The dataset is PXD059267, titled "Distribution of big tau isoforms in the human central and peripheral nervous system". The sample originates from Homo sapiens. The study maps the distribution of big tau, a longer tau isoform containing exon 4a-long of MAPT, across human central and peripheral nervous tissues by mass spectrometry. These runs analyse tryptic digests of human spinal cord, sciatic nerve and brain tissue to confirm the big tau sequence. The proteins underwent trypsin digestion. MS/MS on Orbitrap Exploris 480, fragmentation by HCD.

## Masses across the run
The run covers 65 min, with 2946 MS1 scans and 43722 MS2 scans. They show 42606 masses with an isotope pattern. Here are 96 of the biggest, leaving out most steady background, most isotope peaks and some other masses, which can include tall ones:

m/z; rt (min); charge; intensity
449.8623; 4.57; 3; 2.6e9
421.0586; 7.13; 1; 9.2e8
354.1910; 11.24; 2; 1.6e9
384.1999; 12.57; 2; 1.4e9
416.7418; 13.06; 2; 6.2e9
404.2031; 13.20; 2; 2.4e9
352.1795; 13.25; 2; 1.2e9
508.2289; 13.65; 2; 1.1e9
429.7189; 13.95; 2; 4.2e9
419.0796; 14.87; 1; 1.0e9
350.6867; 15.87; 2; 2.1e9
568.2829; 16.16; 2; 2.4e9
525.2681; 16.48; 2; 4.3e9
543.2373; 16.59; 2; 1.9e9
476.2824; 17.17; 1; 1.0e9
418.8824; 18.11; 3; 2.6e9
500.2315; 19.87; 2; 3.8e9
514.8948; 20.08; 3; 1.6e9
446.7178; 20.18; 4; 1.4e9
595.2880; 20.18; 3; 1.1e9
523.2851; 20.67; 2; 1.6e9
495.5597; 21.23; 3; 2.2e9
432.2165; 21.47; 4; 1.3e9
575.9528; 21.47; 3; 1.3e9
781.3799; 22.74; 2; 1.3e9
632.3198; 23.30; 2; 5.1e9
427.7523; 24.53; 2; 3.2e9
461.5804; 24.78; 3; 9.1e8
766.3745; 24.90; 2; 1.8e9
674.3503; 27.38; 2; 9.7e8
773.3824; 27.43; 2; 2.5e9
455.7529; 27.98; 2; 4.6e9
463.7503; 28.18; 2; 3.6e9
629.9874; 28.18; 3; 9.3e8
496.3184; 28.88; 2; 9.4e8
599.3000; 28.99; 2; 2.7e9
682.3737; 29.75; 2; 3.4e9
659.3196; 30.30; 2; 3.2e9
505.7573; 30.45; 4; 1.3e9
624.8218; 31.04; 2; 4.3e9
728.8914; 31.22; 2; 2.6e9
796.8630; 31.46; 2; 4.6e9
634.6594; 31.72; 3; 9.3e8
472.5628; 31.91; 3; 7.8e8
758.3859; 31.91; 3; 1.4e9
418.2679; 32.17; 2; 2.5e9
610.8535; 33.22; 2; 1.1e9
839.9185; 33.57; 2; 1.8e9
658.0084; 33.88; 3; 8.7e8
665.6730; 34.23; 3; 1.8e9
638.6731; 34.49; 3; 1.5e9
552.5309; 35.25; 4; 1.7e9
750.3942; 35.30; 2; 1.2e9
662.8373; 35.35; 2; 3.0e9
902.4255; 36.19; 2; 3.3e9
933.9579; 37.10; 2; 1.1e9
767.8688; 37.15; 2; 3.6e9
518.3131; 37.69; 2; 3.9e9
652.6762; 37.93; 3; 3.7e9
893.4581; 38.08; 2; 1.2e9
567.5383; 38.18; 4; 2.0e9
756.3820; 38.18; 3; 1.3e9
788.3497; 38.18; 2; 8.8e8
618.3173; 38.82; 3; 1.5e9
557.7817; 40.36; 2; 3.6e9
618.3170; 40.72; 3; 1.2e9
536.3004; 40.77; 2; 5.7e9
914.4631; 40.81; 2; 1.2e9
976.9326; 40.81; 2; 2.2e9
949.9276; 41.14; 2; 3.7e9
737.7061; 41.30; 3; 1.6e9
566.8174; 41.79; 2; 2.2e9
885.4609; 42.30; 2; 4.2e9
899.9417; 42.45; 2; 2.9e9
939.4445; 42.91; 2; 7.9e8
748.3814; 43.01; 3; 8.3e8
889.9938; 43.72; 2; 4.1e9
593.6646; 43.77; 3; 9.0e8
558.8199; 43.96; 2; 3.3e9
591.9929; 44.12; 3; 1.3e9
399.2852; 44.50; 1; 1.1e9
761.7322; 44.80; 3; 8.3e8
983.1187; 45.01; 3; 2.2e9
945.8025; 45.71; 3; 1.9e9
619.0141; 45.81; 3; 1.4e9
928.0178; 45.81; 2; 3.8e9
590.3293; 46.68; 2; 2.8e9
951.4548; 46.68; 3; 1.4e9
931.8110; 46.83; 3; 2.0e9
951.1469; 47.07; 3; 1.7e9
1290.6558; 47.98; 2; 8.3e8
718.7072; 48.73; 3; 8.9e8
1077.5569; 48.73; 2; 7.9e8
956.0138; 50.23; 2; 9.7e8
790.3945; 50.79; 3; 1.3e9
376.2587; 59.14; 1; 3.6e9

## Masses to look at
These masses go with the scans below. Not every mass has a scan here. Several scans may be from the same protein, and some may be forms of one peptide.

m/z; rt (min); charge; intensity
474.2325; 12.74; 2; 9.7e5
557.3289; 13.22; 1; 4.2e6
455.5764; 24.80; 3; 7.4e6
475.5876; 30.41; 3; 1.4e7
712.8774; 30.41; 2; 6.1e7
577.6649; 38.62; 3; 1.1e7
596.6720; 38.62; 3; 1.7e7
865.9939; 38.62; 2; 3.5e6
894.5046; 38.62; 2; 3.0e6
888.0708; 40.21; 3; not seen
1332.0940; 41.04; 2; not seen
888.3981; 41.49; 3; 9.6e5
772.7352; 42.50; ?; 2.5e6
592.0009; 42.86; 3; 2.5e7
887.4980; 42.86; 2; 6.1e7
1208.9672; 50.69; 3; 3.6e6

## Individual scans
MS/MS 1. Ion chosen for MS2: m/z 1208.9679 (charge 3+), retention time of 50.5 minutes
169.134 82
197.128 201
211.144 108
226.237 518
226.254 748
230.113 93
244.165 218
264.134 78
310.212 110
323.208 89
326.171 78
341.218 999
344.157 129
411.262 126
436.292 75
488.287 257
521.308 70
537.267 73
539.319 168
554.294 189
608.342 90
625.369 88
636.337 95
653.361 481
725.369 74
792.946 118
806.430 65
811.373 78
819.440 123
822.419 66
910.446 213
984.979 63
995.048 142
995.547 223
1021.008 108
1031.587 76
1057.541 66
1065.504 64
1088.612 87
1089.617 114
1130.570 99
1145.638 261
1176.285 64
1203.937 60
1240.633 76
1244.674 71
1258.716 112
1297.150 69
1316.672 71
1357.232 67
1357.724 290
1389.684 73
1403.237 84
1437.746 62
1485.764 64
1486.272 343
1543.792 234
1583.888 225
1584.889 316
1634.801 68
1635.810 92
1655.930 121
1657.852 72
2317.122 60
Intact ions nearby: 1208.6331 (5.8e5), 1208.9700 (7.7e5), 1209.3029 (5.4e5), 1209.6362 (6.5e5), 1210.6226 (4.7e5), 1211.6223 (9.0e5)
Candidate sequences:
1. IEPRGPTIKPC[Carbamidomethyl]PPC[Carbamidomethyl]KC[Carbamidomethyl]PAPN[Ammonia-loss]LLGGPSVFIFPPK (very weak)
Labelled peaks: 244.165 y2+, 323.208 y3-H2O+, 341.218 y3+, 488.287 y4+, 1031.587 y9+, 1088.612 y10+, 1089.617 y10+ 13C, 1145.638 y11+, 1240.633 b22++, 1258.716 y12+, 1389.684 b26++, 1437.746 y26++

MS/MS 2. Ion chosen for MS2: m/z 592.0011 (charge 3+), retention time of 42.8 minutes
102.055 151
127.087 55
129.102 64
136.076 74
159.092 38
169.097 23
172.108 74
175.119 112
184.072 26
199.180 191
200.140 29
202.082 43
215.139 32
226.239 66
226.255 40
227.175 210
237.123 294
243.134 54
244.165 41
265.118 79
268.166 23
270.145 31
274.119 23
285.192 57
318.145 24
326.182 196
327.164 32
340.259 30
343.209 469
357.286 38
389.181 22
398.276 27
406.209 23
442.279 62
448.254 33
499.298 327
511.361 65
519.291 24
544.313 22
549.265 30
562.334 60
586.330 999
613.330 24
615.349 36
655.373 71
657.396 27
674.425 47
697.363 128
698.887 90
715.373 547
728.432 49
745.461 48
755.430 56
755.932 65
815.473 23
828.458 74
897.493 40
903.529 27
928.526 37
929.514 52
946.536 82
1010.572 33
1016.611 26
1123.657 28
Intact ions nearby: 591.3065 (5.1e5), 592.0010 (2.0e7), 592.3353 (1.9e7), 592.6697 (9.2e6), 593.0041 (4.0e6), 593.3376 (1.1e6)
Candidate sequences:
1. LLIK[Carbamyl]YASNLESGVPAR (strong)
Labelled peaks: 102.055 Imm-E, 136.076 Imm-Y, 169.097 int(PA), 172.108 y3++, 175.119 y1+, 184.072 int(SN-H2O), 199.180 a2+, 202.082 int(SN), 215.139 int(LE-CO), 227.175 b2+, 243.134 int(LE), 268.166 int(VPA), 285.192 int(IK[Carbamyl]), 326.182 y3-NH3+, 340.259 b3+, 343.209 y3+, 398.276 int(LIK[Carbamyl]), 406.209 int(K[Carbamyl]YA), 442.279 y4+, 448.254 int(IK[Carbamyl]Y), 499.298 y5+, 511.361 b4+, 519.291 int(IK[Carbamyl]YA), 586.330 y6+, 657.396 b5-NH3+, 674.425 b5+, 697.363 y7-H2O+, 715.373 y7+, 728.432 b6-NH3+, 745.461 b6+, 815.473 b7-NH3+, 828.458 y8+, 928.526 b8-H2O+, 929.514 b8-NH3+, 946.536 b8+

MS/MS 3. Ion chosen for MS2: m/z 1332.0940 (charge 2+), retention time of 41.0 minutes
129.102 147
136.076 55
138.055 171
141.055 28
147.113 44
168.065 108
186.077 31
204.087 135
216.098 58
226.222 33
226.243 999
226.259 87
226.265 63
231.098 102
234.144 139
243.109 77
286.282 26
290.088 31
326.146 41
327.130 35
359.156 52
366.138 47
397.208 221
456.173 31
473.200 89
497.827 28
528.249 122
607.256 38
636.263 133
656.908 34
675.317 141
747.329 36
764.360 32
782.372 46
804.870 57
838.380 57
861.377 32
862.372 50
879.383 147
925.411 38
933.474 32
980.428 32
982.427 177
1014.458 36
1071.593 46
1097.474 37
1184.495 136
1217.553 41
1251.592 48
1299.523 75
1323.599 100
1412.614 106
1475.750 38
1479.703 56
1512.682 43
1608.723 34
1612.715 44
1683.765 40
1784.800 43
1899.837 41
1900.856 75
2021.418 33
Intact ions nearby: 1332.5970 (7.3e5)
Candidate sequences:
1. TEQNYKN[Deamidated]TATVLDSDGSYFMYSK (very strong)
Labelled peaks: 129.102 y1-H2O+, 136.076 Imm-Y, 147.113 y1+, 231.098 b2+, 234.144 y2+, 243.109 int(QN), 359.156 b3+, 397.208 y3+, 456.173 b4-NH3+, 473.200 b4+, 528.249 y4+, 636.263 b5+, 675.317 y5+, 747.329 b6-NH3+, 764.360 b6+, 838.380 y6+, 861.377 b7-H2O+, 879.383 b7+, 925.411 y7+, 980.428 b8+, 982.427 y8+, 1014.458 y18++, 1097.474 y9+, 1184.495 y10+, 1251.592 b11+, 1299.523 y11+, 1323.599 parent-NH3++, 1412.614 y12+, 1479.703 b13+, 1612.715 y14+, 1683.765 y15+, 1784.800 y16+, 1899.837 y17+, 1900.856 y17+ 13C

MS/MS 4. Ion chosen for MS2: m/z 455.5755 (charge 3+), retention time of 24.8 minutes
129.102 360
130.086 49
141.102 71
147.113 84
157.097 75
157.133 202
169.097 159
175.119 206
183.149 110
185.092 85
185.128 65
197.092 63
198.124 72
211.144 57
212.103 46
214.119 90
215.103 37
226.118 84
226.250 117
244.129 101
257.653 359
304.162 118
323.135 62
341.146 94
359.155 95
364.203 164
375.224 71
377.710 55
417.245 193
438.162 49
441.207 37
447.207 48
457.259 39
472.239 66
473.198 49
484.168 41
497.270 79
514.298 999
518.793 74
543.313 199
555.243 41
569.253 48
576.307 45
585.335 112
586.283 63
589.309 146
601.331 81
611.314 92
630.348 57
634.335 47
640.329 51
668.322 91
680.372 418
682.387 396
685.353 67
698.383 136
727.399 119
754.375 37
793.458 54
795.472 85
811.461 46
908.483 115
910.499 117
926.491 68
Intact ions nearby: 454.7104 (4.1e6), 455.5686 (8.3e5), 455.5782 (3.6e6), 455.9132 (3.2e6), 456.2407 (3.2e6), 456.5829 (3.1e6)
Candidate sequences:
1. VNN[Ammonia-loss]KDLPSPIER (moderate)
Labelled peaks: 157.097 int(PS-CO), 175.119 y1+, 183.149 int(LP-CO), 185.092 int(PS), 197.092 b2-NH3+, 198.124 int(N[Ammonia-loss]K-CO), 211.144 int(LP), 214.119 b2+, 226.118 int(N[Ammonia-loss]K), 244.129 int(KD), 257.653 y4++, 304.162 y2+, 341.146 int(N[Ammonia-loss]KD), 417.245 y3+, 497.270 y4-NH3+, 514.298 y4+, 518.793 y9-H2O++, 576.307 y10++, 601.331 y5+, 680.372 y6-H2O+, 698.383 y6+, 793.458 y7-H2O+, 811.461 y7+, 908.483 y8-H2O+, 926.491 y8+

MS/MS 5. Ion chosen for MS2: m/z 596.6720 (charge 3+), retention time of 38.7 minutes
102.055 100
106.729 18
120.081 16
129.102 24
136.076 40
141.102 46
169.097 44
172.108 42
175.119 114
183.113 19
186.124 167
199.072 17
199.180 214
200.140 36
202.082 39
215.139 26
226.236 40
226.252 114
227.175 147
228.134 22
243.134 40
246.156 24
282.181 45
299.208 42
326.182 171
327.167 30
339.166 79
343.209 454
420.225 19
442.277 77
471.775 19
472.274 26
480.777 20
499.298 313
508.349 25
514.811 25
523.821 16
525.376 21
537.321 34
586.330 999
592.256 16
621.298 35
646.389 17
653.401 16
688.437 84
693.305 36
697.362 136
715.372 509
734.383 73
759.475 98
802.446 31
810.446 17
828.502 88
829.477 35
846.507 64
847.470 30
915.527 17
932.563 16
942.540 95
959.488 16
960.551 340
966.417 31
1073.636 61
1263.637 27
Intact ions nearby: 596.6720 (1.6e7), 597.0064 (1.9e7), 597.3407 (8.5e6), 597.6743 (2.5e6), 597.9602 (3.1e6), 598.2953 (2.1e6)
Against scan 2, this peptide measures about 14.01 Da heavier. Shared peaks include scan 2's b2+, y1+, y3+, y3++, y4+, y5+, y6+ and y7+. Shifted by that mass: that scan's b4+ to 525.376, b5+ to 688.437, b6+ to 759.475, b8+ to 960.551.
Candidate sequences:
1. LLIK[Carbamidomethyl]YASNLESGVPAR (moderate)
Labelled peaks: 102.055 Imm-E, 136.076 Imm-Y, 141.102 int(PA-CO), 169.097 int(PA), 172.108 y3++, 175.119 y1+, 199.180 a2+, 200.140 int(NL-CO), 202.082 int(SN), 215.139 int(LE-CO), 227.175 b2+, 228.134 int(NL), 243.134 int(LE), 246.156 y2+, 299.208 int(IK[Carbamidomethyl]), 326.182 y3-NH3+, 343.209 y3+, 420.225 int(K[Carbamidomethyl]YA), 442.277 y4+, 471.775 b8-H2O++, 480.777 b8++, 499.298 y5+, 508.349 b4-NH3+, 525.376 b4+, 537.321 b9++, 586.330 y6+, 688.437 b5+, 697.362 y7-H2O+, 715.372 y7+, 759.475 b6+, 810.446 y8-H2O+, 828.502 b7-H2O+, 829.477 b7-NH3+, 846.507 b7+, 942.540 b8-H2O+, 960.551 b8+, 1073.636 b9+, 1263.637 y12+

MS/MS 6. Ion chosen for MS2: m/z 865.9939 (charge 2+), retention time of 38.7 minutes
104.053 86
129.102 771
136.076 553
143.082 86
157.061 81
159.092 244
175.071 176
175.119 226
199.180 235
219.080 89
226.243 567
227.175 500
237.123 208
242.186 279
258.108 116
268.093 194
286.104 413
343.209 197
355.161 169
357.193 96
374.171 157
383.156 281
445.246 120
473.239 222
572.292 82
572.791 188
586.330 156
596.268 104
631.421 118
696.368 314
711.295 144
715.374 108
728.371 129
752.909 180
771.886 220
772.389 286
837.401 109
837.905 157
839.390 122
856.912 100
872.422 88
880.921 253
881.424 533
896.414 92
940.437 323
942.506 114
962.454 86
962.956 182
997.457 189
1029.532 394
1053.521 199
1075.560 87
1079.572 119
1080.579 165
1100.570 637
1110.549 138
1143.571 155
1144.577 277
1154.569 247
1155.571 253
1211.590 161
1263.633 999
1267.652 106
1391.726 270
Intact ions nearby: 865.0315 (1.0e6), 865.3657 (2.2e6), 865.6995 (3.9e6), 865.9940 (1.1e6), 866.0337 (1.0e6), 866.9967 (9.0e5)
Relative to scan 2, the neutral mass is about 43.01 Da lighter. Shared peaks include scan 2's b2+, y1+, y3+, y6+ and y7+. Moved by the same mass: scan 2's b5+ to 631.421.
Candidate sequences:
1. LLIKYASNLESGVPAR (very strong)
Labelled peaks: 136.076 Imm-Y, 175.119 y1+, 199.180 a2+, 227.175 b2+, 343.209 y3+, 586.330 y6+, 631.421 b5+, 696.368 y13++, 715.374 y7+, 752.909 y14++, 942.506 y9+, 1029.532 y10+, 1100.570 y11+, 1263.633 y12+, 1391.726 y13+

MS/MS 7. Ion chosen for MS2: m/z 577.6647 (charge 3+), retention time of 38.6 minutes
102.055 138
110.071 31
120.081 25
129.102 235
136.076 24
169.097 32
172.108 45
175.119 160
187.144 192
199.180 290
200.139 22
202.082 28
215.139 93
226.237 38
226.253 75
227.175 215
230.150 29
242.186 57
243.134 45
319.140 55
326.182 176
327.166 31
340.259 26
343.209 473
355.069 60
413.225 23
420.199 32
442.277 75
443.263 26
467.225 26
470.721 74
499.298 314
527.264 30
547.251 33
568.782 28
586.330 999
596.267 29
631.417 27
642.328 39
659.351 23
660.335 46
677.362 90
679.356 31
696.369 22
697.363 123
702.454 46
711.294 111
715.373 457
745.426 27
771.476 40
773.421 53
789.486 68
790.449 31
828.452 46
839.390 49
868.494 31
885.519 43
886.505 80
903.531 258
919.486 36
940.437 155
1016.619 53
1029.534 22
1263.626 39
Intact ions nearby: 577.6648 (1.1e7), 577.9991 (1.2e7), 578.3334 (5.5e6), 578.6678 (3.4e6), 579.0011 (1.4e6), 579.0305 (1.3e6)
The same neutral mass as scan 6, in a different charge state and at about the same time. The peaks in common include that scan's b5+, y1+, y3+, y6+, y7+, y10+, y12+ and y13++.
Candidate sequences:
1. LLIKYASNLESGVPAR (very strong)
Labelled peaks: 102.055 Imm-E, 136.076 Imm-Y, 169.097 int(PA), 172.108 y3++, 175.119 y1+, 199.180 a2+, 202.082 int(SN), 215.139 int(LE-CO), 227.175 b2+, 242.186 int(IK), 243.134 int(LE), 326.182 y3-NH3+, 340.259 b3+, 343.209 y3+, 442.277 y4+, 443.263 b8-H2O++, 499.298 y5+, 586.330 y6+, 631.417 b5+, 696.369 y13++, 697.363 y7-H2O+, 702.454 b6+, 715.373 y7+, 771.476 b7-H2O+, 789.486 b7+, 828.452 y8+, 885.519 b8-H2O+, 886.505 b8-NH3+, 903.531 b8+, 1016.619 b9+, 1029.534 y10+, 1263.626 y12+

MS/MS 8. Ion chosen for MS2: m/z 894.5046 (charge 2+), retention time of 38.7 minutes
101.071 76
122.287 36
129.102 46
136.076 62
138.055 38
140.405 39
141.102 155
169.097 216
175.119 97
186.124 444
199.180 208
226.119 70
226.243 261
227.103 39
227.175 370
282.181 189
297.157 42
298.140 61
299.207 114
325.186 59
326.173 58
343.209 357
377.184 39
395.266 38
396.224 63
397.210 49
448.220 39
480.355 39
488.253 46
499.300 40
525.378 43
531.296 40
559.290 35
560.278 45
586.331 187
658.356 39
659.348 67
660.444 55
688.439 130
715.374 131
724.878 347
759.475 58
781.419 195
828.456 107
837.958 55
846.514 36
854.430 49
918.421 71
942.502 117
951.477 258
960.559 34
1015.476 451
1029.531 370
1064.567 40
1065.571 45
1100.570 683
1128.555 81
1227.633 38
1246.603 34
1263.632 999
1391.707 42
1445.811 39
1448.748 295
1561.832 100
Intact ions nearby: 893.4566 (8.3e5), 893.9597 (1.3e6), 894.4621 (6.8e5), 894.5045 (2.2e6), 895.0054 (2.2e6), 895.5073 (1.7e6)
Compared with scan 6, the neutral mass is about 57.02 Da heavier. Shared peaks include that scan's y1+, y3+, y6+, y7+, y9+, y10+, y11+ and y12+. Shifted by that mass, divided by the ion's charge: that scan's b5+ to 688.439, y13+ to 1448.748, y13++ to 724.878, y14++ to 781.419.
Candidate sequences:
1. LLIK[Carbamidomethyl]YASNLESGVPAR (strong)
Labelled peaks: 136.076 Imm-Y, 141.102 int(PA-CO), 169.097 int(PA), 175.119 y1+, 199.180 a2+, 227.175 b2+, 299.207 int(IK[Carbamidomethyl]), 325.186 int(GVPA), 343.209 y3+, 499.300 y5+, 525.378 b4+, 586.331 y6+, 660.444 a5+, 688.439 b5+, 715.374 y7+, 724.878 y13++, 759.475 b6+, 781.419 y14++, 828.456 y8+, 837.958 y15++, 846.514 b7+, 942.502 y9+, 960.559 b8+, 1029.531 y10+, 1100.570 y11+, 1246.603 y12-NH3+, 1263.632 y12+, 1445.811 b13+, 1448.748 y13+, 1561.832 y14+

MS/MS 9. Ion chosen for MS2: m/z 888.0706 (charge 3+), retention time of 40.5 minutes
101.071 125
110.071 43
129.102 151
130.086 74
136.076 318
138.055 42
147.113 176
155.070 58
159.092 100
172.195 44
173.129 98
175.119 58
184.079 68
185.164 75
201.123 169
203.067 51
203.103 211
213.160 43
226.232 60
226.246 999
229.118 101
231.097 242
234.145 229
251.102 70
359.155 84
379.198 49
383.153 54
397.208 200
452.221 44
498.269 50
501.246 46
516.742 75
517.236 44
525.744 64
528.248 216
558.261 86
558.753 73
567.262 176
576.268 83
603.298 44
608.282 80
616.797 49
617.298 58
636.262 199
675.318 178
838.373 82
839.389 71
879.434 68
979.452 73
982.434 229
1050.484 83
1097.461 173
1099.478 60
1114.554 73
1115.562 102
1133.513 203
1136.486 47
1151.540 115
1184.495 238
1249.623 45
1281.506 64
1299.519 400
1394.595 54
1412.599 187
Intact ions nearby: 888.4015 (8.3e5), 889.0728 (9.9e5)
Compared with scan 3, this peptide measures about 0.98 Da lighter. Shared peaks include that scan's y4+, y5+, y6+, y8+, y9+, y10+, y11+ and y12+. Moved by the same mass: that scan's b8+ to 979.452.
Candidate sequences:
1. TEQNYKNTATVLDSDGSYFMYSK (very strong)
Labelled peaks: 101.071 Imm-Q, 129.102 y1-H2O+, 130.086 y1-NH3+, 136.076 Imm-Y, 147.113 y1+, 173.129 int(TV-CO), 185.164 int(VL-CO), 201.123 int(TV), 203.067 int(DS), 203.103 a2+, 213.160 int(VL), 229.118 int(LD), 231.097 b2+, 234.145 y2+, 251.102 int(SY), 359.155 b3+, 379.198 y3-H2O+, 397.208 y3+, 516.742 b9-H2O++, 517.236 b9-NH3++, 525.744 b9++, 528.248 y4+, 567.262 b10-H2O++, 576.268 b10++, 616.797 b11-H2O++, 617.298 b11-H2O++ 13C, 636.262 b5+, 675.318 y5+, 838.373 y6+, 979.452 b8+, 982.434 y8+, 1050.484 b9+, 1097.461 y9+, 1151.540 b10+, 1184.495 y10+, 1281.506 y11-H2O+, 1299.519 y11+, 1394.595 y12-H2O+, 1412.599 y12+

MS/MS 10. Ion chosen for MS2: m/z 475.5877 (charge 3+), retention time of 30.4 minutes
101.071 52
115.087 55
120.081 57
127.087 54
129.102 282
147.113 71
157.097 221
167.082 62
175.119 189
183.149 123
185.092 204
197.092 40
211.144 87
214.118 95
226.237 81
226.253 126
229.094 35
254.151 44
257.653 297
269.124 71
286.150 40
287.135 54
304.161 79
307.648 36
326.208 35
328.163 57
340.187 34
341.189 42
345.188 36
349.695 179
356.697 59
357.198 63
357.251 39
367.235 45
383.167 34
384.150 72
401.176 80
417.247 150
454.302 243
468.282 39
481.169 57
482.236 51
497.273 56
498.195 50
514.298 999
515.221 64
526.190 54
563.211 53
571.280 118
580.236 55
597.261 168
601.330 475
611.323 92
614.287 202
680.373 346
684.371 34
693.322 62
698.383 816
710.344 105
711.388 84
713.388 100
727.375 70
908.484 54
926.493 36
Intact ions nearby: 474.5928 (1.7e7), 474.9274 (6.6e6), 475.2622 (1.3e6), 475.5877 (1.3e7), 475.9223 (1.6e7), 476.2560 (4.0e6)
Candidate sequences:
1. VNNK[Carbamyl]DLPSPIER (strong)
Labelled peaks: 157.097 int(PS-CO), 167.082 int(PS-H2O), 175.119 y1+, 183.149 int(LP-CO), 185.092 int(PS), 197.092 b2-NH3+, 211.144 int(LP), 214.118 b2+, 229.094 int(NN), 257.653 y4++, 286.150 y2-H2O+, 287.135 y2-NH3+, 304.161 y2+, 307.648 b5++, 328.163 b3+, 340.187 int(PIE), 349.695 y6++, 401.176 int(NK[Carbamyl]D), 417.247 y3+, 482.236 b4-NH3+, 497.273 y4-NH3+, 514.298 y4+, 515.221 int(NNK[Carbamyl]D), 597.261 b5-NH3+, 601.330 y5+, 614.287 b5+, 680.373 y6-H2O+, 698.383 y6+, 710.344 b6-NH3+, 727.375 b6+, 908.484 y8-H2O+, 926.493 y8+

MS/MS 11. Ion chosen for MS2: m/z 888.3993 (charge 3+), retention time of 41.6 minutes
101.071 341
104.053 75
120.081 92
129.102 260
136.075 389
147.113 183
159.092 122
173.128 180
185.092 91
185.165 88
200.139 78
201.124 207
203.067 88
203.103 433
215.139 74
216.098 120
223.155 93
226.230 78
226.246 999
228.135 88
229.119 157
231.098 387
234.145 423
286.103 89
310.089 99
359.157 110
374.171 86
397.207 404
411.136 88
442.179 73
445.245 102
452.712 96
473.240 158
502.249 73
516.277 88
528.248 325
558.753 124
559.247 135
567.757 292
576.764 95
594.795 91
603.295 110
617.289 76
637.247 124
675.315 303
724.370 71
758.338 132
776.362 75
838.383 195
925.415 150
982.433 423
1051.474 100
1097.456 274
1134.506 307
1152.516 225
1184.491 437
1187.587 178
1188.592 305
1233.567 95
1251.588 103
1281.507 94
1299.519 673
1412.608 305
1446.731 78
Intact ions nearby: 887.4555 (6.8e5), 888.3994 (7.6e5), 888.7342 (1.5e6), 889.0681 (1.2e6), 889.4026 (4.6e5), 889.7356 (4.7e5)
The same neutral mass as scan 3, in a different charge state. A modification may sit on another residue here, which would move the fragments between the two sites. Recurring here: that scan's y5+, y6+, y7+, y8+, y9+, y10+, y11+ and y12+.
Candidate sequences:
1. TEQN[Deamidated]YKNTATVLDSDGSYFMYSK (strong)
2. TEQNYKN[Deamidated]TATVLDSDGSYFMYSK (very weak)
The site of the modification is ambiguous.
Labelled peaks (first sequence): 101.071 Imm-Q, 104.053 Imm-M, 120.081 Imm-F, 129.102 y1-H2O+, 136.075 Imm-Y, 147.113 y1+, 173.128 int(TV-CO), 201.124 int(TV), 203.067 int(DS), 203.103 a2+, 216.098 int(NT), 229.119 int(LD), 231.098 b2+, 234.145 y2+, 359.157 b3+, 374.171 b6-H2O++, 397.207 y3+, 442.179 int(YFM), 528.248 y4+, 567.757 b10-H2O++, 576.764 b10++, 617.289 b11-H2O++, 637.247 b5+, 675.315 y5+, 838.383 y6+, 925.415 y7+, 982.433 y8+, 1051.474 b9+, 1097.456 y9+, 1134.506 b10-H2O+, 1152.516 b10+, 1184.491 y10+, 1233.567 b11-H2O+, 1251.588 b11+, 1281.507 y11-H2O+, 1299.519 y11+, 1412.608 y12+

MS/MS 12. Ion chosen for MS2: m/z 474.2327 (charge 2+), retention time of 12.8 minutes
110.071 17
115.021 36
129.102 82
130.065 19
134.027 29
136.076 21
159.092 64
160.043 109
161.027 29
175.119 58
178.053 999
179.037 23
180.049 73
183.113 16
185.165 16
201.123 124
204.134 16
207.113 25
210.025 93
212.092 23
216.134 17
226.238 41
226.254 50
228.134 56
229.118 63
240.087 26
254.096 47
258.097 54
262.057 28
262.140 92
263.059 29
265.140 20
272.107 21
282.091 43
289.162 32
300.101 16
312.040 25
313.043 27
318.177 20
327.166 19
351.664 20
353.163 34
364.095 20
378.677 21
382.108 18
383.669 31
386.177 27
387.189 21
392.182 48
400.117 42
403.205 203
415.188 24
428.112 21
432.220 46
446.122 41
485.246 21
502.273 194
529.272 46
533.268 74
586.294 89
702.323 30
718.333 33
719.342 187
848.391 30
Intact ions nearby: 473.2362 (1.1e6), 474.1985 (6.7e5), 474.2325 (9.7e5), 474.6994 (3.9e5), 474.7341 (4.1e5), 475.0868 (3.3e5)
Candidate sequences:
1. VEWTNNGK (very strong)
Labelled peaks: 129.102 y1-H2O+, 159.092 Imm-W, 201.123 a2+, 204.134 y2+, 229.118 b2+, 318.177 y3+, 351.664 y6-NH3++, 415.188 y4-NH3+, 432.220 y4+, 533.268 y5+, 702.323 y6-NH3+, 719.342 y6+, 848.391 y7+

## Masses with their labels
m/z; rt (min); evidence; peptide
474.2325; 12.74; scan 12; VEWTNNGK
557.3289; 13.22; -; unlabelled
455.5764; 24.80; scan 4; VNN[Ammonia-loss]KDLPSPIER (uncertain)
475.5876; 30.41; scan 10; VNNK[Carbamyl]DLPSPIER
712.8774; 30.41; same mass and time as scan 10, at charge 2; VNNK[Carbamyl]DLPSPIER
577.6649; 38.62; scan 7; LLIKYASNLESGVPAR
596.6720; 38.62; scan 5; LLIK[Carbamidomethyl]YASNLESGVPAR (uncertain)
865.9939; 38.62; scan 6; LLIKYASNLESGVPAR
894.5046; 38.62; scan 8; LLIK[Carbamidomethyl]YASNLESGVPAR
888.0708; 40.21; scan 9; TEQNYKNTATVLDSDGSYFMYSK
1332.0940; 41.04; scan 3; TEQNYKN[Deamidated]TATVLDSDGSYFMYSK
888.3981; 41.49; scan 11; TEQN[Deamidated]YKNTATVLDSDGSYFMYSK (site uncertain)
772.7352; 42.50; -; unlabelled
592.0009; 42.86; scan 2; LLIK[Carbamyl]YASNLESGVPAR
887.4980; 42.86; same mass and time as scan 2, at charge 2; LLIK[Carbamyl]YASNLESGVPAR
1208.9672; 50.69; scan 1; IEPRGPTIKPC[Carbamidomethyl]PPC[Carbamidomethyl]KC[Carbamidomethyl]PAPN[Ammonia-loss]LLGGPSVFIFPPK (only a guess)